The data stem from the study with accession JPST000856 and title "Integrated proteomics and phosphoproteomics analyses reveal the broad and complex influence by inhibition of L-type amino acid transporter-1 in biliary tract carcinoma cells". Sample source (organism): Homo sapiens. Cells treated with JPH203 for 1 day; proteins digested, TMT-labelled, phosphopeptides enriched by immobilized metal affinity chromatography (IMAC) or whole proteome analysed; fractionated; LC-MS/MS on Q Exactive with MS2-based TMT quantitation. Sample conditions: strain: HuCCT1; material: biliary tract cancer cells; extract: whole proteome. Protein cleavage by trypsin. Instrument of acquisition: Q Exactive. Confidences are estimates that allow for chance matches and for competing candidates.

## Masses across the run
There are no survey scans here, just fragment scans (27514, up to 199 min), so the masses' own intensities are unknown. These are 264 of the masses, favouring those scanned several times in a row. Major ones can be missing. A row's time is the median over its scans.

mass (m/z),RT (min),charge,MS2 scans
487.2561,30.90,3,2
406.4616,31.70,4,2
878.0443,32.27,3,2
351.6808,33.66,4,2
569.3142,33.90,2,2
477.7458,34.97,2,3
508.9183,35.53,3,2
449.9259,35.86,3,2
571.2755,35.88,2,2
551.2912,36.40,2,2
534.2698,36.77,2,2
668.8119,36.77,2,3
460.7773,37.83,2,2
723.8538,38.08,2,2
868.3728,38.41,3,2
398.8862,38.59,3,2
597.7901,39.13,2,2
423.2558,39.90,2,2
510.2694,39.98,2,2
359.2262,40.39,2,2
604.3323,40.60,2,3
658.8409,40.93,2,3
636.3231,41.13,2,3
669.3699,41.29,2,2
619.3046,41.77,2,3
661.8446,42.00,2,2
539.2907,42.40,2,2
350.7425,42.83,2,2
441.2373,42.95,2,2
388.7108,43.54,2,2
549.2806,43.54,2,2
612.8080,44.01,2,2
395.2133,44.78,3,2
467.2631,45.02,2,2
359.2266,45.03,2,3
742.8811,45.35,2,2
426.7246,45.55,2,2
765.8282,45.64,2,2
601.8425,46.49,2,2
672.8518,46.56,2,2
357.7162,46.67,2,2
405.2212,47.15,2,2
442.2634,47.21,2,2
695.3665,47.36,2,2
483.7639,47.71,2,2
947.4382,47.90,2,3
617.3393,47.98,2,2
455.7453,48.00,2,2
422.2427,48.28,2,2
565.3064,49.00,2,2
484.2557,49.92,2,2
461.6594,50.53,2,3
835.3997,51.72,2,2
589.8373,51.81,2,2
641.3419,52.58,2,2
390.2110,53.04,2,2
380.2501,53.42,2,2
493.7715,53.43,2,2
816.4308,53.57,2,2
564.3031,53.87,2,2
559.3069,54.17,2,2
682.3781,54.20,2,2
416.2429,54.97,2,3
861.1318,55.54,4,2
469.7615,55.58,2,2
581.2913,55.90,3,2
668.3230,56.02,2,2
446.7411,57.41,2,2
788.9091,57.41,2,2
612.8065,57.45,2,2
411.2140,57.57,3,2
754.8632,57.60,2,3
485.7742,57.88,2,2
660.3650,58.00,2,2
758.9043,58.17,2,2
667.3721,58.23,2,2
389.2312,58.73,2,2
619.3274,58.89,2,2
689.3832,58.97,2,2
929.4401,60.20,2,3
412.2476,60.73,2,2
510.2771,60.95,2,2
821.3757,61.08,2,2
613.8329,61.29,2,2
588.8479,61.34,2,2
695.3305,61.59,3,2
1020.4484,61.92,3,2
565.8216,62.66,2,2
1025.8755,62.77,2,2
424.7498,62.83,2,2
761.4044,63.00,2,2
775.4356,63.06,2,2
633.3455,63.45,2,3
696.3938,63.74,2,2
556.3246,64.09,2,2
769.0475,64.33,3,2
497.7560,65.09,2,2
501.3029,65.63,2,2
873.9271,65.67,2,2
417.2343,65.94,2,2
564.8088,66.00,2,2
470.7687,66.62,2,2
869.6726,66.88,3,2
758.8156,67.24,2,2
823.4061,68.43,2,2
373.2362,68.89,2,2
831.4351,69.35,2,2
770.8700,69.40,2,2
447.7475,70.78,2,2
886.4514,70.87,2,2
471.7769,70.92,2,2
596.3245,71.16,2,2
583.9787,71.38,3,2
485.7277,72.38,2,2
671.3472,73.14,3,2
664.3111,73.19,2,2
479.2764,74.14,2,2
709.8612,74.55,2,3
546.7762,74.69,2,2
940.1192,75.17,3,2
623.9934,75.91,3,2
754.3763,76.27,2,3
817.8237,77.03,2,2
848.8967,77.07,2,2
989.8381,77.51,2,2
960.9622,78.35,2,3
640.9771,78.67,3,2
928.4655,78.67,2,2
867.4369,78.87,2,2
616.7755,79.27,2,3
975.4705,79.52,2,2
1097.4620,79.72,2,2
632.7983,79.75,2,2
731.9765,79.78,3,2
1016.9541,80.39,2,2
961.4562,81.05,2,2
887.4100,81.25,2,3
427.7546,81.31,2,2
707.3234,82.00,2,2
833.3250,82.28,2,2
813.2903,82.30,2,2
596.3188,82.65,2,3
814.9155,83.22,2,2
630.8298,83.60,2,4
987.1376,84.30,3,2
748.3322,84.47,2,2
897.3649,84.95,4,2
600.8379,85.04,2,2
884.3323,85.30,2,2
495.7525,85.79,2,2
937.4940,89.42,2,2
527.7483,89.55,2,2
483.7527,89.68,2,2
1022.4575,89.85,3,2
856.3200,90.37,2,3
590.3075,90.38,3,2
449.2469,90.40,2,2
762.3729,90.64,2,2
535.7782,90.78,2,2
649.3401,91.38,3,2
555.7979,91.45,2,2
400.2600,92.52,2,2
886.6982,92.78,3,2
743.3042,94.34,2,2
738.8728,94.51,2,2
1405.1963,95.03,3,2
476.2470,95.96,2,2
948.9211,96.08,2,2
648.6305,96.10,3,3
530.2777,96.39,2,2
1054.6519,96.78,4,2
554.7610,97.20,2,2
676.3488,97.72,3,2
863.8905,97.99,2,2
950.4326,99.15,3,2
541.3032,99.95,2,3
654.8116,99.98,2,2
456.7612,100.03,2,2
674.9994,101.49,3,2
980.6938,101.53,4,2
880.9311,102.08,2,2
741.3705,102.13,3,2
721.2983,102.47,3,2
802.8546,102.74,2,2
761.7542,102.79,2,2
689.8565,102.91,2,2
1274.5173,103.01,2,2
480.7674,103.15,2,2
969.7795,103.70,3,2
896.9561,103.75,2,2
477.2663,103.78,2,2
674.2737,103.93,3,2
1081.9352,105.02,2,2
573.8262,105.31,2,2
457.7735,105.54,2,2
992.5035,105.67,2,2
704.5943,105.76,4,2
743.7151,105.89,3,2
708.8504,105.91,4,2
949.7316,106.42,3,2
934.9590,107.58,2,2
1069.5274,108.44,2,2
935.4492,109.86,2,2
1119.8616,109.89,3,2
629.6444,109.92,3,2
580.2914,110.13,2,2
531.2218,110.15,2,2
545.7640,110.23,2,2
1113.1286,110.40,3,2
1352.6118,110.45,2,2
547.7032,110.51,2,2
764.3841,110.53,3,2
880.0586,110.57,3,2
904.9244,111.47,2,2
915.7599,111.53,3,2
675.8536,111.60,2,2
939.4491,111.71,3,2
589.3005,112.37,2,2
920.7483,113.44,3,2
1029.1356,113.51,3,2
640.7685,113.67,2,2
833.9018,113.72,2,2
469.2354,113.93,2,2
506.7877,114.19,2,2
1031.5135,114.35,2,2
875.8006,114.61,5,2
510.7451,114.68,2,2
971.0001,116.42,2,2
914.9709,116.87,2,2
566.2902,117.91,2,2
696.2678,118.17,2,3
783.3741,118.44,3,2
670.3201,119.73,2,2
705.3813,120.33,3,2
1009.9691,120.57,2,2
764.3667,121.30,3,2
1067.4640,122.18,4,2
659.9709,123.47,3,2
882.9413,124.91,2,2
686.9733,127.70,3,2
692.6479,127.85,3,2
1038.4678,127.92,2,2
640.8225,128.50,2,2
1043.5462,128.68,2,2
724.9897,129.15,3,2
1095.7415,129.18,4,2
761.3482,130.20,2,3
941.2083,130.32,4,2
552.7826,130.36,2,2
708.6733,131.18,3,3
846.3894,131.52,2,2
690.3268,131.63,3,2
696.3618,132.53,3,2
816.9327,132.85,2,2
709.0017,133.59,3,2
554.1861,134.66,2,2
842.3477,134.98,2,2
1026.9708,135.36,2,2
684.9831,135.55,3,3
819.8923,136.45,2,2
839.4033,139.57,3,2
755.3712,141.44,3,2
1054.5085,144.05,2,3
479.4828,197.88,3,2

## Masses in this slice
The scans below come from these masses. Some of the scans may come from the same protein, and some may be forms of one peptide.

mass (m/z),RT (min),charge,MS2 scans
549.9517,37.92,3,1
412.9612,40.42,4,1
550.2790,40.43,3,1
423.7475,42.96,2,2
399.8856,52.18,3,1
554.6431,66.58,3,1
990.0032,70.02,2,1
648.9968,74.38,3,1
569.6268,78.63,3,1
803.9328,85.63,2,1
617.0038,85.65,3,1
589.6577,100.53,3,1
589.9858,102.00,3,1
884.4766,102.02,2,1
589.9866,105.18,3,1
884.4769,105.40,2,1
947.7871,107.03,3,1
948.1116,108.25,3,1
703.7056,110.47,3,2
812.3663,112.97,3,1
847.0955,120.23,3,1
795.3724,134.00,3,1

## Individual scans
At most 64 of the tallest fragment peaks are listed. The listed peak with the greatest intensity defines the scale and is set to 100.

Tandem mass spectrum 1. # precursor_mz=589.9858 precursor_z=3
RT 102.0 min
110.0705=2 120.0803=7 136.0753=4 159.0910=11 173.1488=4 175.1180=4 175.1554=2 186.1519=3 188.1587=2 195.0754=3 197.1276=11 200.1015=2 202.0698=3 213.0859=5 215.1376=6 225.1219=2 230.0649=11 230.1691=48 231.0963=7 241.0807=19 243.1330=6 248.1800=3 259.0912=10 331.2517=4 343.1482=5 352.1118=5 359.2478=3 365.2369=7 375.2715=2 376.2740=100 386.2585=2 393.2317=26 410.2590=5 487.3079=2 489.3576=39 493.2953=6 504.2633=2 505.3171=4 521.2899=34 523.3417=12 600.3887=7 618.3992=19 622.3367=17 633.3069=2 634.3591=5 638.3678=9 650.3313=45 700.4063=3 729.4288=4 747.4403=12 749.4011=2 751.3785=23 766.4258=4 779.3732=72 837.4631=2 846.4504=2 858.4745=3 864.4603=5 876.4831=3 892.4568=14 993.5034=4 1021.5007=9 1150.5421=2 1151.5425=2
Assignment: (+229.16)-YQQ(+0.98)ELEEEIK(+229.16)
Probability: 99%
Annotated peaks: 376.2740 = y1+ | 489.3576 = y2+ | 618.3992 = y3+ | 747.4403 = y4+ | 876.4831 = y5+ | 393.2317 = b1+ | 521.2899 = b2+ | 650.3313 = b3+ | 779.3732 = b4+ | 892.4568 = b5+ | 1021.5007 = b6+ | 1150.5421 = b7+ | 359.2478 = y1-NH3+ | 600.3887 = y3-H2O+ | 729.4288 = y4-H2O+ | 858.4745 = y5-H2O+ | 504.2633 = b2-NH3+ | 633.3069 = b3-NH3+ | 365.2369 = a1+ | 493.2953 = a2+ | 622.3367 = a3+ | 751.3785 = a4+ | 864.4603 = a5+ | 993.5034 = a6+ | 215.1376 = int(EL-CO) | 225.1219 = int(EL-H2O) | 231.0963 = int(Q(+0.98)E-CO) | 241.0807 = int(Q(+0.98)E-H2O) | 243.1330 = int(EL) | 259.0912 = int(Q(+0.98)E) | 136.0753 = Imm-Y | 230.1691 = cleaved tag | 1151.5425 = b7+ 13C

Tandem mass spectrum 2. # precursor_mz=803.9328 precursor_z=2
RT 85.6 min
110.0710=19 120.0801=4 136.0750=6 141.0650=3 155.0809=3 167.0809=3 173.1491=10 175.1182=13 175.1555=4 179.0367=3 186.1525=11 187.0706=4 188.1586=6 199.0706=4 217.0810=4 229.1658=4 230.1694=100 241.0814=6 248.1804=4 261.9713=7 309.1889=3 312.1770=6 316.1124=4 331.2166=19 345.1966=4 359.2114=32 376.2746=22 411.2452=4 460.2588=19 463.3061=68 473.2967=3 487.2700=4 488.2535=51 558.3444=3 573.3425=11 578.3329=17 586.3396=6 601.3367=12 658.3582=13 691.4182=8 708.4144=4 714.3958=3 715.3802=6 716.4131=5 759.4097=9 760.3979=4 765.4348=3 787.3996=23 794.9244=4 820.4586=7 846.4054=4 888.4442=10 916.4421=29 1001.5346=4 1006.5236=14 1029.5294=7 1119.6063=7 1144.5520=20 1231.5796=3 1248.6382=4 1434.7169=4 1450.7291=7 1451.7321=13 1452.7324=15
Assignment: (+229.16)-EQ(+0.98)LGEEIDSK(+229.16)
Probability: 99%
Annotated peaks: 376.2746 = y1+ | 463.3061 = y2+ | 578.3329 = y3+ | 691.4182 = y4+ | 820.4586 = y5+ | 1006.5236 = y7+ | 1119.6063 = y8+ | 1248.6382 = y9+ | 359.2114 = b1+ | 488.2535 = b2+ | 601.3367 = b3+ | 658.3582 = b4+ | 787.3996 = b5+ | 916.4421 = b6+ | 1029.5294 = b7+ | 1144.5520 = b8+ | 1231.5796 = b9+ | 331.2166 = a1+ | 460.2588 = a2+ | 573.3425 = a3+ | 759.4097 = a5+ | 888.4442 = a6+ | 1001.5346 = a7+ | 794.9244 = p-H2O++ | 187.0706 = int(GE) | 316.1124 = int(GEE) | 230.1694 = cleaved tag

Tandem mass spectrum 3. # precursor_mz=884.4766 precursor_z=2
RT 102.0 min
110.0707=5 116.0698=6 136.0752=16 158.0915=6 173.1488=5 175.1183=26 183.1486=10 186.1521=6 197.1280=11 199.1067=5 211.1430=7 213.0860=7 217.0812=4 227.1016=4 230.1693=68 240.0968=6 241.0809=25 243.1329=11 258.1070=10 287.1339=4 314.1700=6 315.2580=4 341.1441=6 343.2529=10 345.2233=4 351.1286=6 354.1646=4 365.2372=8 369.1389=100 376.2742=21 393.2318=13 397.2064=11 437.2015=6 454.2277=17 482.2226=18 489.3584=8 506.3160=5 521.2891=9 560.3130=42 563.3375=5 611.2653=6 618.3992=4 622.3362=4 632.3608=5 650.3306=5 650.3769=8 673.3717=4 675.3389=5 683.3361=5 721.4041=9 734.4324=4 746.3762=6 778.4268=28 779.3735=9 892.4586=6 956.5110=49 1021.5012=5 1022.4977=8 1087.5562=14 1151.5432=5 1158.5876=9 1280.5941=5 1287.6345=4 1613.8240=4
The same neutral mass as scan 1, in a different charge state and at about the same time. Shared peaks include scan 1's b2+, b3+, b4+, b5+, b6+, y1+, y2+ and y3+.
Assignment: (+229.16)-YQQ(+0.98)ELEEEIK(+229.16)
Probability: 85%
Annotated peaks: 376.2742 = y1+ | 489.3584 = y2+ | 618.3992 = y3+ | 393.2318 = b1+ | 521.2891 = b2+ | 650.3306 = b3+ | 779.3735 = b4+ | 892.4586 = b5+ | 1021.5012 = b6+ | 365.2372 = a1+ | 622.3362 = a3+ | 136.0752 = Imm-Y | 230.1693 = cleaved tag

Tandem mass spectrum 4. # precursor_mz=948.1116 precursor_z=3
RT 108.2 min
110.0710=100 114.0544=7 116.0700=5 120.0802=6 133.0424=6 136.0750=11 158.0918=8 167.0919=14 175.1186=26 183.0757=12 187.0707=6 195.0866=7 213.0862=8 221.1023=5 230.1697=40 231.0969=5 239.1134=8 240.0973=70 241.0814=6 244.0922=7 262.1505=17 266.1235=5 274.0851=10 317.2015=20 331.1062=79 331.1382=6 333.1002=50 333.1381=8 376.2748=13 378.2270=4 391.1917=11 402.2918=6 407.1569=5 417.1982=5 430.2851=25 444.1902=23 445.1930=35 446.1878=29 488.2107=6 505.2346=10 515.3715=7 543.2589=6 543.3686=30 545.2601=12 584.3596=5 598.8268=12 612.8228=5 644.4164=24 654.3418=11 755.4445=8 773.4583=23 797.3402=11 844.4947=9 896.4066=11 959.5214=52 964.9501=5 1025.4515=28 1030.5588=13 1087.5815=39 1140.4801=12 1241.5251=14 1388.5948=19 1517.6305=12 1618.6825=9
Assignment: (+229.16)-SLLTEADAGHTEFTDEVYQ(+0.98)NESR
Probability: 95%
Annotated peaks: 175.1186 = y1+ | 262.1505 = y2+ | 391.1917 = y3+ | 505.2346 = y4+ | 797.3402 = y6+ | 896.4066 = y7+ | 1025.4515 = y8+ | 1140.4801 = y9+ | 1241.5251 = y10+ | 1388.5948 = y11+ | 1517.6305 = y12+ | 1618.6825 = y13+ | 317.2015 = b1+ | 430.2851 = b2+ | 543.3686 = b3+ | 644.4164 = b4+ | 773.4583 = b5+ | 844.4947 = b6+ | 959.5214 = b7+ | 1030.5588 = b8+ | 1087.5815 = b9+ | 612.8228 = b10++ | 158.0918 = y1-NH3+ | 488.2107 = y4-NH3+ | 755.4445 = b5-H2O+ | 654.3418 = b11-H2O++ | 964.9501 = b16-H2O++ | 402.2918 = a2+ | 515.3715 = a3+ | 167.0919 = int(GH-CO) | 187.0707 = int(AD) | 195.0866 = int(GH) | 213.0862 = int(TE-H2O) | 221.1023 = int(HT-H2O) | 231.0969 = int(TE) | 239.1134 = int(HT) | 244.0922 = int(Q(+0.98)N) | 266.1235 = int(AGH) | 407.1569 = int(YQ(+0.98)N) | 445.1930 = int(TDEV) | 110.0710 = Imm-H | 120.0802 = Imm-F | 136.0750 = Imm-Y | 230.1697 = cleaved tag

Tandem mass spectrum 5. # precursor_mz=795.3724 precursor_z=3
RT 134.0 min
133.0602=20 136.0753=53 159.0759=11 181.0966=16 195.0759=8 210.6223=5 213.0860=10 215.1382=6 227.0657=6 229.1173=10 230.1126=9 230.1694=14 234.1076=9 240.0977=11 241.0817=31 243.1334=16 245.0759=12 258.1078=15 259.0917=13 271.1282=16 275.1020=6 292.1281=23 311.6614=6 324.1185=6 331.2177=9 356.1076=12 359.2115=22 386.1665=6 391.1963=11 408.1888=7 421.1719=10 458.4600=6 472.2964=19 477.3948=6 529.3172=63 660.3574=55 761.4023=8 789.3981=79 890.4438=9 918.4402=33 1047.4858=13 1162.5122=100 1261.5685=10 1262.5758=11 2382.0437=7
Assignment: (+229.16)-ELGMEEEDVIEVYQEQTGG
Probability: 99%
Annotated peaks: 133.0602 = y2+ | 234.1076 = y3+ | 359.2115 = b1+ | 472.2964 = b2+ | 529.3172 = b3+ | 660.3574 = b4+ | 789.3981 = b5+ | 918.4402 = b6+ | 1047.4858 = b7+ | 1162.5122 = b8+ | 1261.5685 = b9+ | 331.2177 = a1+ | 761.4023 = a5+ | 890.4438 = a6+ | 159.0759 = int(TG) | 215.1382 = int(IE-CO) | 227.0657 = int(ED-H2O) | 229.1173 = int(EV) | 230.1126 = int(QT) | 240.0977 = int(QE-H2O) | 241.0817 = int(EE-H2O) | 243.1334 = int(IE) | 245.0759 = int(ED) | 258.1078 = int(QE) | 259.0917 = int(EE) | 292.1281 = int(YQ) | 386.1665 = int(QEQ) | 391.1963 = int(VYQ) | 421.1719 = int(YQE) | 136.0753 = Imm-Y | 230.1694 = cleaved tag | 1262.5758 = b9+ 13C

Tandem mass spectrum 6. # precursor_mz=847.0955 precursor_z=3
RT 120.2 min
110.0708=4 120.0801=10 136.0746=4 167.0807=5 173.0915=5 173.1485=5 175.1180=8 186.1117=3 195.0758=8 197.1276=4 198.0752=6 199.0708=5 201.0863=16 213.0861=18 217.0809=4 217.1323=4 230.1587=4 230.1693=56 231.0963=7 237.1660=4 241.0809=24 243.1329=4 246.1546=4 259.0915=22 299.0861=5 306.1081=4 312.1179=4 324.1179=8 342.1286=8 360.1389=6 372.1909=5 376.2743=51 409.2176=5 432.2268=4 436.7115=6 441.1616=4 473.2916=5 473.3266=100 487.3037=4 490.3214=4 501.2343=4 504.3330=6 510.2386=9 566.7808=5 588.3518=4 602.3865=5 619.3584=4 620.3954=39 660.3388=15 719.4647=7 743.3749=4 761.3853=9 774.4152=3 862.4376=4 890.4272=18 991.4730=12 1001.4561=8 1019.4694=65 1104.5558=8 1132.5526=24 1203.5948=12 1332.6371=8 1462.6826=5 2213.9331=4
Assignment: (+229.16)-SDK(+100.02)TEEIAEEEETVFPK(+229.16)
Probability: 90%
Annotated peaks: 376.2743 = y1+ | 473.3266 = y2+ | 237.1660 = y2++ | 620.3954 = y3+ | 719.4647 = y4+ | 432.2268 = b2+ | 660.3388 = b3+ | 761.3853 = b4+ | 890.4272 = b5+ | 1019.4694 = b6+ | 510.2386 = b6++ | 1132.5526 = b7+ | 566.7808 = b7++ | 1203.5948 = b8+ | 1332.6371 = b9+ | 602.3865 = y3-H2O+ | 743.3749 = b4-H2O+ | 372.1909 = b4-H2O++ | 436.7115 = b5-H2O++ | 1001.4561 = b6-H2O+ | 501.2343 = b6-H2O++ | 862.4376 = a5+ | 991.4730 = a6+ | 1104.5558 = a7+ | 173.0915 = int(AE-CO) | 201.0863 = int(AE) | 213.0861 = int(TE-H2O) | 231.0963 = int(TE) | 241.0809 = int(EE-H2O) | 243.1329 = int(EI) | 259.0915 = int(EE) | 342.1286 = int(TEE-H2O) | 360.1389 = int(TEE) | 120.0801 = Imm-F | 230.1693 = cleaved tag

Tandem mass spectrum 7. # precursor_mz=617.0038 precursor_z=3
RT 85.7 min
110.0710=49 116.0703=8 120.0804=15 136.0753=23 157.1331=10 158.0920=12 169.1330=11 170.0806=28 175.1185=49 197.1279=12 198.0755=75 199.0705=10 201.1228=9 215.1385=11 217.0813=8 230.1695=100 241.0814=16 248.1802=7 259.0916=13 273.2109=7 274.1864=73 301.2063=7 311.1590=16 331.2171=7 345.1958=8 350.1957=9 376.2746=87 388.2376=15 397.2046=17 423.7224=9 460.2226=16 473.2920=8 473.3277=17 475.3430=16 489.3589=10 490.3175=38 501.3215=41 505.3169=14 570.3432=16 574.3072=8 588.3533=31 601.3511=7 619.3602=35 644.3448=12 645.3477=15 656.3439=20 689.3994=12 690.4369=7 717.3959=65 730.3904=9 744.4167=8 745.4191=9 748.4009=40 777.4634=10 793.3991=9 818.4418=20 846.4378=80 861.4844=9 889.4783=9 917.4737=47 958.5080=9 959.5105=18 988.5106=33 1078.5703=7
Assignment: (+229.16)-TGISEEAAIEENK(+229.16)
Probability: 99%
Annotated peaks: 376.2746 = y1+ | 490.3175 = y2+ | 619.3602 = y3+ | 748.4009 = y4+ | 861.4844 = y5+ | 331.2171 = b1+ | 388.2376 = b2+ | 501.3215 = b3+ | 588.3533 = b4+ | 717.3959 = b5+ | 846.4378 = b6+ | 917.4737 = b7+ | 988.5106 = b8+ | 473.2920 = y2-NH3+ | 601.3511 = y3-H2O+ | 730.3904 = y4-H2O+ | 570.3432 = b4-H2O+ | 473.3277 = a3+ | 689.3994 = a5+ | 818.4418 = a6+ | 889.4783 = a7+ | 199.0705 = int(SE-H2O) | 201.1228 = int(IS) | 217.0813 = int(SE) | 241.0814 = int(EE-H2O) | 259.0916 = int(EE) | 230.1695 = cleaved tag

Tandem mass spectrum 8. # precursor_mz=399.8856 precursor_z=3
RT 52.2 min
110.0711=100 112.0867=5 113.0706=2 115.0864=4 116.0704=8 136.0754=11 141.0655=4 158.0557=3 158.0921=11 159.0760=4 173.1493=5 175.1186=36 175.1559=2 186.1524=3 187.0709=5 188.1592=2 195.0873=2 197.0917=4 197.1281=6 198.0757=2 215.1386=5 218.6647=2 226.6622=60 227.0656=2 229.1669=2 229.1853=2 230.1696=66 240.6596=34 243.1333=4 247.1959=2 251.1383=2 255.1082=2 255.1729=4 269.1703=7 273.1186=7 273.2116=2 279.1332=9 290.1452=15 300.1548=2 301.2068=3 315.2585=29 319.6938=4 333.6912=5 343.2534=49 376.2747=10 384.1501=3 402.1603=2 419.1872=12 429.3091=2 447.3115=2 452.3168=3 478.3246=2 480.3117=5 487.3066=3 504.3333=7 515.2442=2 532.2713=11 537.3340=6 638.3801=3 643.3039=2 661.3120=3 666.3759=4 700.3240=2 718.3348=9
Assignment: (+229.16)-LHGELQ(+0.98)DR
Probability: 99%
Annotated peaks: 175.1186 = y1+ | 290.1452 = y2+ | 419.1872 = y3+ | 532.2713 = y4+ | 661.3120 = y5+ | 718.3348 = y6+ | 343.2534 = b1+ | 480.3117 = b2+ | 240.6596 = b2++ | 537.3340 = b3+ | 269.1703 = b3++ | 666.3759 = b4+ | 333.6912 = b4++ | 158.0921 = y1-NH3+ | 273.1186 = y2-NH3+ | 402.1603 = y3-NH3+ | 515.2442 = y4-NH3+ | 643.3039 = y5-H2O+ | 700.3240 = y6-H2O+ | 315.2585 = a1+ | 452.3168 = a2+ | 638.3801 = a4+ | 159.0760 = int(GE-CO) | 187.0709 = int(GE) | 195.0873 = int(HG) | 215.1386 = int(EL-CO) | 243.1333 = int(EL) | 300.1548 = int(GEL) | 110.0711 = Imm-H | 112.0867 = Imm-R-NH3 | 230.1696 = cleaved tag

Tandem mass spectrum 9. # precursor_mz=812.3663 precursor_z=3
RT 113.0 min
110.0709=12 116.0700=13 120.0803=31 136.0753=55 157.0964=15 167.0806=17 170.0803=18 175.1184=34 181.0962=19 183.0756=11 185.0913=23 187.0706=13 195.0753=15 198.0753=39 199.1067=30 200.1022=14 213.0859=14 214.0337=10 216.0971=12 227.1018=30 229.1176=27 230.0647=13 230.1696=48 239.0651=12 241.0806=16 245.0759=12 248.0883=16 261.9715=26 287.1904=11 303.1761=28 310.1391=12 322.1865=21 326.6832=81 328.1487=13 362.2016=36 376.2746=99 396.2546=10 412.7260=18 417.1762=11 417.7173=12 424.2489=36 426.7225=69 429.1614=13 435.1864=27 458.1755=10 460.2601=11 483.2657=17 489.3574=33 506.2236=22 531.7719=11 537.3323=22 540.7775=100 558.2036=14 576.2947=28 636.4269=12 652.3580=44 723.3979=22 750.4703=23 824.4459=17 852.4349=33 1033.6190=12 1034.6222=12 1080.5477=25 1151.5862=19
Assignment: (+229.16)-GHLDAELDAYMAQTDPETND
Probability: 99%
Annotated peaks: 248.0883 = y2+ | 287.1904 = b1+ | 424.2489 = b2+ | 537.3323 = b3+ | 652.3580 = b4+ | 326.6832 = b4++ | 723.3979 = b5+ | 362.2016 = b5++ | 852.4349 = b6+ | 426.7225 = b6++ | 483.2657 = b7++ | 1080.5477 = b8+ | 540.7775 = b8++ | 1151.5862 = b9+ | 576.2947 = b9++ | 558.2036 = y5-NH3+ | 417.7173 = b6-H2O++ | 531.7719 = b8-H2O++ | 396.2546 = a2+ | 824.4459 = a6+ | 185.0913 = int(DP-CO) | 187.0706 = int(DA) | 199.1067 = int(PE-CO) | 200.1022 = int(AQ) | 213.0859 = int(DP) | 216.0971 = int(TN) | 227.1018 = int(PE) | 229.1176 = int(LD) | 310.1391 = int(PET-H2O) | 328.1487 = int(PET) | 110.0709 = Imm-H | 136.0753 = Imm-Y | 230.1696 = cleaved tag

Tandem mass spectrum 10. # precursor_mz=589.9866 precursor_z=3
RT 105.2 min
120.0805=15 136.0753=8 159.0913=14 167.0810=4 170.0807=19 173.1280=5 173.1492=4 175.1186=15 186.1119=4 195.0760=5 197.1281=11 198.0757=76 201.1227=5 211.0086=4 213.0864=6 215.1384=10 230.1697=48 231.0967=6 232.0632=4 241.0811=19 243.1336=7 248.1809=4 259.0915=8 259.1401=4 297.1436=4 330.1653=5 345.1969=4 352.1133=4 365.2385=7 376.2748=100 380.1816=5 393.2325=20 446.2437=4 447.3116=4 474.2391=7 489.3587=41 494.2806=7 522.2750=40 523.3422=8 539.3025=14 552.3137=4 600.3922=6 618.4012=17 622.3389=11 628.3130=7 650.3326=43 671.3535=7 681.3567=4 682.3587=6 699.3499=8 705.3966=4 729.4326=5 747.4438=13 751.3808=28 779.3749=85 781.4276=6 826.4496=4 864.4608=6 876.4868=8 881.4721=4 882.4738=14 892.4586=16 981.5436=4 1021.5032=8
Same neutral mass as scan 3, in a different charge state, but 3 min later. A modification may sit on another residue here, which would move the fragments between the two sites. The peaks in common include scan 3's b1+, b3+, b4+, b5+, b6+, y1+, y2+ and y3+.
Assignment: (+229.16)-YQ(+0.98)QELEEEIK(+229.16)
Probability: 98%
Annotated peaks: 376.2748 = y1+ | 489.3587 = y2+ | 618.4012 = y3+ | 747.4438 = y4+ | 876.4868 = y5+ | 393.2325 = b1+ | 522.2750 = b2+ | 650.3326 = b3+ | 779.3749 = b4+ | 892.4586 = b5+ | 1021.5032 = b6+ | 600.3922 = y3-H2O+ | 729.4326 = y4-H2O+ | 365.2385 = a1+ | 494.2806 = a2+ | 622.3389 = a3+ | 751.3808 = a4+ | 864.4608 = a5+ | 215.1384 = int(EL-CO) | 231.0967 = int(EE-CO) | 241.0811 = int(EE-H2O) | 243.1336 = int(EL) | 259.0915 = int(EE) | 136.0753 = Imm-Y | 230.1697 = cleaved tag

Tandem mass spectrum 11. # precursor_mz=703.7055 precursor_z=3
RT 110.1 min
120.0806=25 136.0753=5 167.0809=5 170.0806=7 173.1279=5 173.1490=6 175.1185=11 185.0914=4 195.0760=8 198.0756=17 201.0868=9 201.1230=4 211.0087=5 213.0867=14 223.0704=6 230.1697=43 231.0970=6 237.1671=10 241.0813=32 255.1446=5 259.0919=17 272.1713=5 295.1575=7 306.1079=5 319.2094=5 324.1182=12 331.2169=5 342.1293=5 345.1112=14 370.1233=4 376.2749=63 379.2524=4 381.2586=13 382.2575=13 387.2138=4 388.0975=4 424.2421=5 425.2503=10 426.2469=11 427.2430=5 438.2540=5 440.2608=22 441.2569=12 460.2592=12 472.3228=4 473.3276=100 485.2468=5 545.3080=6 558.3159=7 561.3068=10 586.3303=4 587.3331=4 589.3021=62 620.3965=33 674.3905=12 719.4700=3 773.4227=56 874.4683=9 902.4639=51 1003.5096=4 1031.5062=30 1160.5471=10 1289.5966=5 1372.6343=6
Compared with scan 6, this peptide measures about 430.17 Da lighter. Recurring here: that scan's y1+, y2+, y2++, y3+ and y4+. Shifted by that mass: scan 6's b4+ to 331.2169 (b1+ here), b5+ to 460.2592 (b2+ here), b6+ to 589.3021 (b3+ here), b8+ to 773.4227 (b5+ here), b9+ to 902.4639 (b6+ here).
Assignment: (+229.16)-TEEIAEEEETVFPK(+229.16)
Probability: 99%
Annotated peaks: 376.2749 = y1+ | 473.3276 = y2+ | 237.1671 = y2++ | 620.3965 = y3+ | 719.4700 = y4+ | 331.2169 = b1+ | 460.2592 = b2+ | 589.3021 = b3+ | 773.4227 = b5+ | 902.4639 = b6+ | 1031.5062 = b7+ | 1160.5471 = b8+ | 1289.5966 = b9+ | 1372.6343 = b10-H2O+ | 561.3068 = a3+ | 874.4683 = a6+ | 1003.5096 = a7+ | 173.1279 = int(TV-CO) | 201.0868 = int(AE) | 201.1230 = int(TV) | 213.0867 = int(ET-H2O) | 231.0970 = int(ET) | 241.0813 = int(EE-H2O) | 259.0919 = int(EE) | 120.0806 = Imm-F | 230.1697 = cleaved tag

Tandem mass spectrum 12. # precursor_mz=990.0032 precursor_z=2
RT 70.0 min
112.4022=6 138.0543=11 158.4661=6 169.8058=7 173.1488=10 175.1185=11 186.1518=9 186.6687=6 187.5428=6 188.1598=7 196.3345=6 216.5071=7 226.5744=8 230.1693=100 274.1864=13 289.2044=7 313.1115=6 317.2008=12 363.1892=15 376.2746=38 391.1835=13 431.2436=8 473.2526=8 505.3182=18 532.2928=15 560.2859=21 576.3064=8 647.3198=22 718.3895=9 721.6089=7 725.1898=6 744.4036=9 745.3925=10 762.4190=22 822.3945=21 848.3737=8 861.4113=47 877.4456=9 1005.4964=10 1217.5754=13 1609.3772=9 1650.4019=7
Assignment: (+229.16)-SNESVDIQDQEEK(+229.16)
Probability: 99%
Annotated peaks: 376.2746 = y1+ | 505.3182 = y2+ | 762.4190 = y4+ | 877.4456 = y5+ | 1005.4964 = y6+ | 317.2008 = b1+ | 431.2436 = b2+ | 560.2859 = b3+ | 647.3198 = b4+ | 861.4113 = b6+ | 1217.5754 = b9+ | 744.4036 = y4-H2O+ | 745.3925 = y4-NH3+ | 289.2044 = a1+ | 532.2928 = a3+ | 230.1693 = cleaved tag

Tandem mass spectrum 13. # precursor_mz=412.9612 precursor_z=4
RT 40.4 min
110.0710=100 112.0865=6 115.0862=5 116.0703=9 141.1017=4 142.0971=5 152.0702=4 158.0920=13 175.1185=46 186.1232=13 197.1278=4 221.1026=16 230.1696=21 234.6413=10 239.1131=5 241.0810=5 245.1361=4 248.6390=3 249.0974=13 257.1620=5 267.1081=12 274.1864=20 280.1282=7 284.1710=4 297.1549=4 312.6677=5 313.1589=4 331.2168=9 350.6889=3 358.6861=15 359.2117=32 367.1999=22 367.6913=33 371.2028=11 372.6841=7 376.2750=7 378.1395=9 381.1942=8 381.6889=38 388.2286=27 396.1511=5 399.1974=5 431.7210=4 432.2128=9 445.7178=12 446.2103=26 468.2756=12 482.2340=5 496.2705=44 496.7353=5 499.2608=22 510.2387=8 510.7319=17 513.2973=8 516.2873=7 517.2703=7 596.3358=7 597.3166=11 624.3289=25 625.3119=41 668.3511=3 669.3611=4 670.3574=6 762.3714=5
Assignment: (+229.16)-EHQ(+0.98)HEEIQNVR
Probability: 95%
Annotated peaks: 175.1185 = y1+ | 274.1864 = y2+ | 388.2286 = y3+ | 516.2873 = y4+ | 359.2117 = b1+ | 496.2705 = b2+ | 248.6390 = b2++ | 625.3119 = b3+ | 313.1589 = b3++ | 762.3714 = b4+ | 381.6889 = b4++ | 446.2103 = b5++ | 510.7319 = b6++ | 158.0920 = y1-NH3+ | 257.1620 = y2-NH3+ | 371.2028 = y3-NH3+ | 499.2608 = y4-NH3+ | 372.6841 = b4-H2O++ | 331.2168 = a1+ | 468.2756 = a2+ | 597.3166 = a3+ | 239.1131 = int(HQ(+0.98)-CO) | 267.1081 = int(HQ(+0.98)) | 378.1395 = int(Q(+0.98)HE-H2O) | 396.1511 = int(Q(+0.98)HE) | 110.0710 = Imm-H | 112.0865 = Imm-R-NH3 | 230.1696 = cleaved tag

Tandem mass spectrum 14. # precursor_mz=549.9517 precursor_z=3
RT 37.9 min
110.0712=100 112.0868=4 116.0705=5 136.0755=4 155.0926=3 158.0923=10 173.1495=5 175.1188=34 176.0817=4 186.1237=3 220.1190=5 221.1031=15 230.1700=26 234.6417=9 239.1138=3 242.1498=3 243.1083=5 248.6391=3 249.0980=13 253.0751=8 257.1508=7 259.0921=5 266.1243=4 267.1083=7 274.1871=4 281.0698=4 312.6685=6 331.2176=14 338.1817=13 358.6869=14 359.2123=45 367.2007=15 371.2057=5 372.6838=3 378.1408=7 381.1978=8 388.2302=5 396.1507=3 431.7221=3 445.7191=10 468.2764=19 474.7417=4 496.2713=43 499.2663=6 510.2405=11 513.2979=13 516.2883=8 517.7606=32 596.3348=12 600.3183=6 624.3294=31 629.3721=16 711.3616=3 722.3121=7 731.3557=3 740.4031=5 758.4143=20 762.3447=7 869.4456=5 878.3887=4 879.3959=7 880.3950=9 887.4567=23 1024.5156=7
Against scan 13, the neutral mass is about 0.98 Da lighter. The peaks in common include scan 13's b1+, b2+, b2++, y1+, y2+, y3+ and y4+. Moved by the same mass, divided by the ion's charge: scan 13's b3+ to 624.3294, b3++ to 312.6685, b4++ to 381.1978, b5++ to 445.7191, b6++ to 510.2405.
Assignment: (+229.16)-EHQHEEIQNVR
Probability: 99%
Annotated peaks: 175.1188 = y1+ | 274.1871 = y2+ | 388.2302 = y3+ | 516.2883 = y4+ | 629.3721 = y5+ | 758.4143 = y6+ | 887.4567 = y7+ | 1024.5156 = y8+ | 359.2123 = b1+ | 496.2713 = b2+ | 248.6391 = b2++ | 624.3294 = b3+ | 312.6685 = b3++ | 381.1978 = b4++ | 445.7191 = b5++ | 510.2405 = b6++ | 158.0923 = y1-NH3+ | 371.2057 = y3-NH3+ | 499.2663 = y4-NH3+ | 740.4031 = y6-H2O+ | 869.4456 = y7-H2O+ | 372.6838 = b4-NH3++ | 331.2176 = a1+ | 468.2764 = a2+ | 596.3348 = a3+ | 239.1138 = int(HE-CO) | 242.1498 = int(IQ) | 243.1083 = int(QN) | 249.0980 = int(HE-H2O) | 259.0921 = int(EE) | 266.1243 = int(HQ) | 267.1083 = int(HE) | 378.1408 = int(HEE-H2O) | 396.1507 = int(HEE) | 110.0712 = Imm-H | 112.0868 = Imm-R-NH3 | 230.1700 = cleaved tag

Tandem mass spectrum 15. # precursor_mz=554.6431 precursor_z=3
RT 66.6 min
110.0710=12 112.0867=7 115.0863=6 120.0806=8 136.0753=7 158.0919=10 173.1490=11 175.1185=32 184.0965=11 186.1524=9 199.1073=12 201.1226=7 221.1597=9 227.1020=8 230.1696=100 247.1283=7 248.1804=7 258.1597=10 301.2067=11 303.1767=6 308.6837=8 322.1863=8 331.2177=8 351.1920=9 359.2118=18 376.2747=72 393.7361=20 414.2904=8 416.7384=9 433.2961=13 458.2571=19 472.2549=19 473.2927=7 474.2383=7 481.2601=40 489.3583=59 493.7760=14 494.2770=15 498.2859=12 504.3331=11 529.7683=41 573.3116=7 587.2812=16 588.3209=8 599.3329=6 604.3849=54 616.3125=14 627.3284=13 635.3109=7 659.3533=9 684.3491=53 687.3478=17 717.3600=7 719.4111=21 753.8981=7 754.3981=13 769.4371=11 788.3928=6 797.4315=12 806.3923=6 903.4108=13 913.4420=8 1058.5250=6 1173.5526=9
Assignment: (+229.16)-EREGLEN(+0.98)DLK(+229.16)
Probability: 99%
Annotated peaks: 376.2747 = y1+ | 489.3583 = y2+ | 604.3849 = y3+ | 719.4111 = y4+ | 359.2118 = b1+ | 258.1597 = b2++ | 351.1920 = b4++ | 472.2549 = b6++ | 1058.5250 = b7+ | 529.7683 = b7++ | 1173.5526 = b8+ | 587.2812 = b8++ | 498.2859 = b2-NH3+ | 627.3284 = b3-NH3+ | 684.3491 = b4-NH3+ | 797.4315 = b5-NH3+ | 635.3109 = b9-NH3++ | 331.2177 = a1+ | 112.0867 = Imm-R-NH3 | 230.1696 = cleaved tag

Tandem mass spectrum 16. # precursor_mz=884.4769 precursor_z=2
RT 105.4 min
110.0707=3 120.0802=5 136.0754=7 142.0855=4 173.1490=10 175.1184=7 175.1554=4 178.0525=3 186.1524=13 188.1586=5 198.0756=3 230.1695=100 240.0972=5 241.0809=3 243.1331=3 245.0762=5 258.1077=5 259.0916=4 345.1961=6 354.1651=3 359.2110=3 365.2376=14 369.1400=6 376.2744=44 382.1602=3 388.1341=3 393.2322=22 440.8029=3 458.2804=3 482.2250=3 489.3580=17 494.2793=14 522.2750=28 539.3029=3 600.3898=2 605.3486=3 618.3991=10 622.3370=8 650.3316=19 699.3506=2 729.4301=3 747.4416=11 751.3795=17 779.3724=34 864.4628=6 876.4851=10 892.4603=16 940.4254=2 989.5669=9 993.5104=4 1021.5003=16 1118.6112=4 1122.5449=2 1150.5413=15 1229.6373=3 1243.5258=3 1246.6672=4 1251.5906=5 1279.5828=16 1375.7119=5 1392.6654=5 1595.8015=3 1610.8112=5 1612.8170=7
The same precursor as scan 3, but 3 min later. A modification may sit on another residue here, which would move the fragments between the two sites. The peaks in common include scan 3's b1+, b3+, b4+, b5+, b6+, y1+, y2+ and y3+.
Assignment: (+229.16)-YQ(+0.98)QELEEEIK(+229.16)
Probability: 99%
Annotated peaks: 376.2744 = y1+ | 489.3580 = y2+ | 618.3991 = y3+ | 747.4416 = y4+ | 876.4851 = y5+ | 989.5669 = y6+ | 1118.6112 = y7+ | 1246.6672 = y8+ | 1375.7119 = y9+ | 393.2322 = b1+ | 522.2750 = b2+ | 650.3316 = b3+ | 779.3724 = b4+ | 892.4603 = b5+ | 1021.5003 = b6+ | 1150.5413 = b7+ | 1279.5828 = b8+ | 1392.6654 = b9+ | 600.3898 = y3-H2O+ | 729.4301 = y4-H2O+ | 1229.6373 = y8-NH3+ | 365.2376 = a1+ | 494.2793 = a2+ | 622.3370 = a3+ | 751.3795 = a4+ | 864.4628 = a5+ | 993.5104 = a6+ | 1122.5449 = a7+ | 1251.5906 = a8+ | 241.0809 = int(EE-H2O) | 243.1331 = int(EL) | 258.1077 = int(Q(+0.98)Q) | 259.0916 = int(EE) | 388.1341 = int(EEE) | 136.0754 = Imm-Y | 230.1695 = cleaved tag

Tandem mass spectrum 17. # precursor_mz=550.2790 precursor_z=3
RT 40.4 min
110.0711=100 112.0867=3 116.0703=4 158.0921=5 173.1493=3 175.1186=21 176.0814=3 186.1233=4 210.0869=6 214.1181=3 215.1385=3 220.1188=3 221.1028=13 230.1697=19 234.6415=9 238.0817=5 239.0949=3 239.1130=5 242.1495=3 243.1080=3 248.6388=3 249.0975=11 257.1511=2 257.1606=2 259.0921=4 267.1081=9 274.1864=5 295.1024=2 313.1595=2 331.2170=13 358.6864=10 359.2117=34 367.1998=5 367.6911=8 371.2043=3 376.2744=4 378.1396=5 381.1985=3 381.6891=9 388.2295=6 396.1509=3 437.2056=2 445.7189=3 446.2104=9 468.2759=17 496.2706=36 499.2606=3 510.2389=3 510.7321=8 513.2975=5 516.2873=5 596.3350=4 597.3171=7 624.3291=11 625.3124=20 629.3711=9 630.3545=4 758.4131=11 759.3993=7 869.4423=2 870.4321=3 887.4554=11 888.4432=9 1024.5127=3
The same neutral mass as scan 13, at another charge and at about the same time. Shared peaks include scan 13's b3++, b4++, b5++, b6++, y1+, y2+, y3+ and y4+.
Assignment: (+229.16)-EHQ(+0.98)HEEIQNVR
Probability: 99%
Annotated peaks: 175.1186 = y1+ | 274.1864 = y2+ | 388.2295 = y3+ | 516.2873 = y4+ | 629.3711 = y5+ | 758.4131 = y6+ | 887.4554 = y7+ | 1024.5127 = y8+ | 359.2117 = b1+ | 496.2706 = b2+ | 248.6388 = b2++ | 625.3124 = b3+ | 313.1595 = b3++ | 381.6891 = b4++ | 446.2104 = b5++ | 510.7321 = b6++ | 158.0921 = y1-NH3+ | 257.1606 = y2-NH3+ | 371.2043 = y3-NH3+ | 499.2606 = y4-NH3+ | 869.4423 = y7-H2O+ | 870.4321 = y7-NH3+ | 437.2056 = b5-H2O++ | 331.2170 = a1+ | 468.2759 = a2+ | 597.3171 = a3+ | 186.1233 = int(NV-CO) | 214.1181 = int(NV) | 239.1130 = int(HQ(+0.98)-CO) | 242.1495 = int(IQ) | 243.1080 = int(QN) | 259.0921 = int(EE) | 267.1081 = int(HQ(+0.98)) | 378.1396 = int(Q(+0.98)HE-H2O) | 396.1509 = int(Q(+0.98)HE) | 110.0711 = Imm-H | 112.0867 = Imm-R-NH3 | 230.1697 = cleaved tag

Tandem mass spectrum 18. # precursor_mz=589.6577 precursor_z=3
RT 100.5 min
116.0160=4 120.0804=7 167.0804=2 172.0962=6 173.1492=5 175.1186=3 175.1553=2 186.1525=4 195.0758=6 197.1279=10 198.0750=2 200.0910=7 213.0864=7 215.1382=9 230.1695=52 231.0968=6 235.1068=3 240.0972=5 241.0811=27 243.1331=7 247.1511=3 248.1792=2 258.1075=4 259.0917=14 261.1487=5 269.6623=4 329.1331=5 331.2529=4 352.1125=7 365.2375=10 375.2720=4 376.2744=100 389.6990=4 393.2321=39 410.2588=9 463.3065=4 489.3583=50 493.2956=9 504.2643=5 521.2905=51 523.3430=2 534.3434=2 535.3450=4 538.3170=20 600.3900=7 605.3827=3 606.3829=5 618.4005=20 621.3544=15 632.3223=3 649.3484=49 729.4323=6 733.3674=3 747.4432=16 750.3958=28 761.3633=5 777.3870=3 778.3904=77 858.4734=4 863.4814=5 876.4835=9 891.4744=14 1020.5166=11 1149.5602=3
Relative to scan 1, this peptide measures about 0.98 Da lighter. Shared peaks include scan 1's b1+, b2+, y1+, y2+, y3+, y4+ and y5+. Moved by the same mass: that scan's b3+ to 649.3484, b4+ to 778.3904, b5+ to 891.4744, b6+ to 1020.5166, b7+ to 1149.5602.
Assignment: (+229.16)-YQQELEEEIK(+229.16)
Probability: 99%
Annotated peaks: 376.2744 = y1+ | 489.3583 = y2+ | 618.4005 = y3+ | 747.4432 = y4+ | 876.4835 = y5+ | 393.2321 = b1+ | 521.2905 = b2+ | 649.3484 = b3+ | 778.3904 = b4+ | 891.4744 = b5+ | 1020.5166 = b6+ | 1149.5602 = b7+ | 600.3900 = y3-H2O+ | 729.4323 = y4-H2O+ | 858.4734 = y5-H2O+ | 504.2643 = b2-NH3+ | 632.3223 = b3-NH3+ | 761.3633 = b4-NH3+ | 365.2375 = a1+ | 493.2956 = a2+ | 621.3544 = a3+ | 750.3958 = a4+ | 863.4814 = a5+ | 215.1382 = int(EL-CO) | 231.0968 = int(EE-CO) | 240.0972 = int(QE-H2O) | 241.0811 = int(EE-H2O) | 243.1331 = int(EL) | 258.1075 = int(QE) | 259.0917 = int(EE) | 230.1695 = cleaved tag

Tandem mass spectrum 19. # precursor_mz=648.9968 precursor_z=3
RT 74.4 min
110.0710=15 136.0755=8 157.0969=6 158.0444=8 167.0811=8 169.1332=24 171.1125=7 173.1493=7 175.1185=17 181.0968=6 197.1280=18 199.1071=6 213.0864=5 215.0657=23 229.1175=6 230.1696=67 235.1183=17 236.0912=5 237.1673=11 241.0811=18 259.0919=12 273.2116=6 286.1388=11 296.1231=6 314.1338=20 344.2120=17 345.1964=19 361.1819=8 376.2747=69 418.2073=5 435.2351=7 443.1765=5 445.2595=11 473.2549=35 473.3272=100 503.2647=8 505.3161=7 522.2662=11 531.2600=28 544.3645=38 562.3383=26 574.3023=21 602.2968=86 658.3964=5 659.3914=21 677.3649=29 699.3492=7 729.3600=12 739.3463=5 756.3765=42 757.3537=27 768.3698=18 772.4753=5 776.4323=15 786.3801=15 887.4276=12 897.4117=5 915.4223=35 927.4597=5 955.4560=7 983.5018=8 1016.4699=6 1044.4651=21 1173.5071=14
Assignment: (+229.16)-NEEPSEEEIDAPK(+229.16)
Probability: 99%
Annotated peaks: 376.2747 = y1+ | 473.3272 = y2+ | 237.1673 = y2++ | 544.3645 = y3+ | 659.3914 = y4+ | 772.4753 = y5+ | 344.2120 = b1+ | 473.2549 = b2+ | 602.2968 = b3+ | 699.3492 = b4+ | 786.3801 = b5+ | 915.4223 = b6+ | 1044.4651 = b7+ | 1173.5071 = b8+ | 768.3698 = b5-H2O+ | 897.4117 = b6-H2O+ | 445.2595 = a2+ | 574.3023 = a3+ | 887.4276 = a6+ | 1016.4699 = a7+ | 229.1175 = int(ID) | 241.0811 = int(EE-H2O) | 259.0919 = int(EE) | 296.1231 = int(EPS-H2O) | 314.1338 = int(EPS) | 443.1765 = int(EEPS) | 230.1696 = cleaved tag

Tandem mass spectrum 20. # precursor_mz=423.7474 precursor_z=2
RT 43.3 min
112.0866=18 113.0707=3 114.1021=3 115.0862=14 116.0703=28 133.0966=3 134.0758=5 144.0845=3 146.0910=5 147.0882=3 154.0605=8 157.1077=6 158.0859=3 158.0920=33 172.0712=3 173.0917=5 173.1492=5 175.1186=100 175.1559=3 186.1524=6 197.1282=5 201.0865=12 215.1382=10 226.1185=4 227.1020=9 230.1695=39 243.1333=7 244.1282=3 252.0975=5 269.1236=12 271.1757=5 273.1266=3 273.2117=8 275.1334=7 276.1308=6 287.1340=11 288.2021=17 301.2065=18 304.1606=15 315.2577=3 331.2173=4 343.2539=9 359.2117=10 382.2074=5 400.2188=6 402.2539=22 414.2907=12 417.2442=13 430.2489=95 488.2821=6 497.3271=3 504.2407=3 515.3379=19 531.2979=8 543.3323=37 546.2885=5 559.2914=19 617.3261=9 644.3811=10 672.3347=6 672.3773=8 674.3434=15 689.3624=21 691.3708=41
Assignment: no peptide assigned

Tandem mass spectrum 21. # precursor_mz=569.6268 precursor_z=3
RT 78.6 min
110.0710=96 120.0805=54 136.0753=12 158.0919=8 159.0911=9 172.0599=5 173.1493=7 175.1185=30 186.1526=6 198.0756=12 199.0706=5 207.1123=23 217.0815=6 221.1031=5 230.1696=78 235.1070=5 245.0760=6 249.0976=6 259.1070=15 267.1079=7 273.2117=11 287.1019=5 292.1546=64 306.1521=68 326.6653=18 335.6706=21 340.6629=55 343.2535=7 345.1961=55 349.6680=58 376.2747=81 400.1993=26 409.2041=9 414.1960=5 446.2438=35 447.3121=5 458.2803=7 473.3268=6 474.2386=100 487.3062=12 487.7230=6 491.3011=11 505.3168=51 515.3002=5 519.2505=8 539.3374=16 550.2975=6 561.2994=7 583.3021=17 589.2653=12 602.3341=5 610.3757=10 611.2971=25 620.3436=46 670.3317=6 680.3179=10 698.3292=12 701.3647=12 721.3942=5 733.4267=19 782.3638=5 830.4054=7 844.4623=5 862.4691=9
Assignment: (+229.16)-DQ(+0.98)HSFELDEK(+229.16)
Probability: 99%
Annotated peaks: 376.2747 = y1+ | 505.3168 = y2+ | 620.3436 = y3+ | 733.4267 = y4+ | 862.4691 = y5+ | 345.1961 = b1+ | 474.2386 = b2+ | 611.2971 = b3+ | 306.1521 = b3++ | 698.3292 = b4+ | 349.6680 = b4++ | 487.7230 = b6++ | 487.3062 = y2-H2O+ | 602.3341 = y3-H2O+ | 844.4623 = y5-H2O+ | 680.3179 = b4-H2O+ | 340.6629 = b4-H2O++ | 414.1960 = b5-H2O++ | 446.2438 = a2+ | 583.3021 = a3+ | 670.3317 = a4+ | 207.1123 = int(SF-CO) | 217.0815 = int(DE-CO) | 235.1070 = int(SF) | 245.0760 = int(DE) | 267.1079 = int(Q(+0.98)H) | 110.0710 = Imm-H | 120.0805 = Imm-F | 230.1696 = cleaved tag

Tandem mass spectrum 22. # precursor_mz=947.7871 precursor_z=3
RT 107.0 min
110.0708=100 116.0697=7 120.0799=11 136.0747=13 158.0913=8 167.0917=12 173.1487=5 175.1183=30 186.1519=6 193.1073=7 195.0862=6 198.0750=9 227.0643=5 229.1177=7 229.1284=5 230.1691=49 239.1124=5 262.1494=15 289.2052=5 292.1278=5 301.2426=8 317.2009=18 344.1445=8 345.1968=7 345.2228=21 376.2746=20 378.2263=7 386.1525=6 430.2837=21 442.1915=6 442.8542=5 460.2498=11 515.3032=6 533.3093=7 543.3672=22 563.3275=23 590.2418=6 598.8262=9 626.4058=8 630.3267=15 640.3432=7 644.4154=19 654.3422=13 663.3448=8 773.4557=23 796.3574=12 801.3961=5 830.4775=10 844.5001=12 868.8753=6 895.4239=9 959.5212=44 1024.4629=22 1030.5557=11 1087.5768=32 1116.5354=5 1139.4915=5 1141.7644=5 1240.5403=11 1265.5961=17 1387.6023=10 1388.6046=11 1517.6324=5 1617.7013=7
Compared with scan 4, the neutral mass is about 0.97 Da lighter. The peaks in common include that scan's b4+, b5+, b6+, b7+, b8+, b9+, y1+ and y2+. Shifted by that mass: scan 4's y6+ to 796.3574, y7+ to 895.4239, y8+ to 1024.4629, y9+ to 1139.4915, y10+ to 1240.5403.
Assignment: (+229.16)-SLLTEADAGHTEFTDEVYQNESR
Probability: 99%
Annotated peaks: 175.1183 = y1+ | 262.1494 = y2+ | 796.3574 = y6+ | 895.4239 = y7+ | 1024.4629 = y8+ | 1139.4915 = y9+ | 1240.5403 = y10+ | 1387.6023 = y11+ | 1617.7013 = y13+ | 317.2009 = b1+ | 430.2837 = b2+ | 543.3672 = b3+ | 644.4154 = b4+ | 773.4557 = b5+ | 844.5001 = b6+ | 959.5212 = b7+ | 1030.5557 = b8+ | 1087.5768 = b9+ | 663.3448 = b11++ | 801.3961 = b13++ | 158.0913 = y1-NH3+ | 868.8753 = y14-H2O++ | 626.4058 = b4-H2O+ | 654.3422 = b11-H2O++ | 289.2052 = a1+ | 167.0917 = int(GH-CO) | 195.0862 = int(GH) | 229.1177 = int(EV) | 239.1124 = int(HT) | 292.1278 = int(YQ) | 344.1445 = int(DEV) | 110.0708 = Imm-H | 120.0799 = Imm-F | 136.0747 = Imm-Y | 230.1691 = cleaved tag | 1388.6046 = y11+ 13C

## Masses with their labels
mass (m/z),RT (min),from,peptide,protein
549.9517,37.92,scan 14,(+229.16)-EHQHEEIQNVR,ATL3
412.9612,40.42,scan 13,(+229.16)-EHQ(+0.98)HEEIQNVR,ATL3
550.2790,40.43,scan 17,(+229.16)-EHQ(+0.98)HEEIQNVR,ATL3
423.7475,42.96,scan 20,unknown,-
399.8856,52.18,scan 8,(+229.16)-LHGELQ(+0.98)DR,DDX21
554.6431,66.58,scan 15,(+229.16)-EREGLEN(+0.98)DLK(+229.16),PDCD6IP
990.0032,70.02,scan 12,(+229.16)-SNESVDIQDQEEK(+229.16),RIF1
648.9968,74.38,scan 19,(+229.16)-NEEPSEEEIDAPK(+229.16),DDX21
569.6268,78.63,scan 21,(+229.16)-DQ(+0.98)HSFELDEK(+229.16),ATL3
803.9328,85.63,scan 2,(+229.16)-EQ(+0.98)LGEEIDSK(+229.16),DDX21
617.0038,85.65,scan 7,(+229.16)-TGISEEAAIEENK(+229.16),RIF1
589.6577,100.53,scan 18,(+229.16)-YQQELEEEIK(+229.16),ATL3
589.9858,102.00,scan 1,(+229.16)-YQQ(+0.98)ELEEEIK(+229.16),ATL3
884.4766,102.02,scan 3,(+229.16)-YQQ(+0.98)ELEEEIK(+229.16),ATL3
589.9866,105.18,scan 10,(+229.16)-YQ(+0.98)QELEEEIK(+229.16),ATL3
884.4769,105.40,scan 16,(+229.16)-YQ(+0.98)QELEEEIK(+229.16),ATL3
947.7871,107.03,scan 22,(+229.16)-SLLTEADAGHTEFTDEVYQNESR,MYOF
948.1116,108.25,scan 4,(+229.16)-SLLTEADAGHTEFTDEVYQ(+0.98)NESR,MYOF
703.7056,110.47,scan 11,(+229.16)-TEEIAEEEETVFPK(+229.16),DDX21
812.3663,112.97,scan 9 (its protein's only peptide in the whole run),(+229.16)-GHLDAELDAYMAQTDPETND,CHTOP (rests on one peptide)
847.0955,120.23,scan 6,(+229.16)-SDK(+100.02)TEEIAEEEETVFPK(+229.16),DDX21
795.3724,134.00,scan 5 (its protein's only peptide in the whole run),(+229.16)-ELGMEEEDVIEVYQEQTGG,SUMO1 (rests on one peptide)

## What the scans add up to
- Scans 1, 3, 10, 13, 14, 16, 17, 18 and 21: 3 peptides of Atlastin-3 (ATL3, Q6DD88). These scans cover residues 35-44, 240-250 and 413-422 of its 541 residues.
- Scans 2, 6, 8, 11 and 19: 5 peptides of Nucleolar RNA helicase 2 (DDX21, Q9NR30). These scans cover residues 38-54, 117-129, 248-255 and 659-668 of its 783 residues.
- Scans 7 and 12: 2 peptides of Telomere-associated protein RIF1 (RIF1, Q5UIP0). These scans cover residues 1576-1588 and 1935-1947 of its 2472 residues.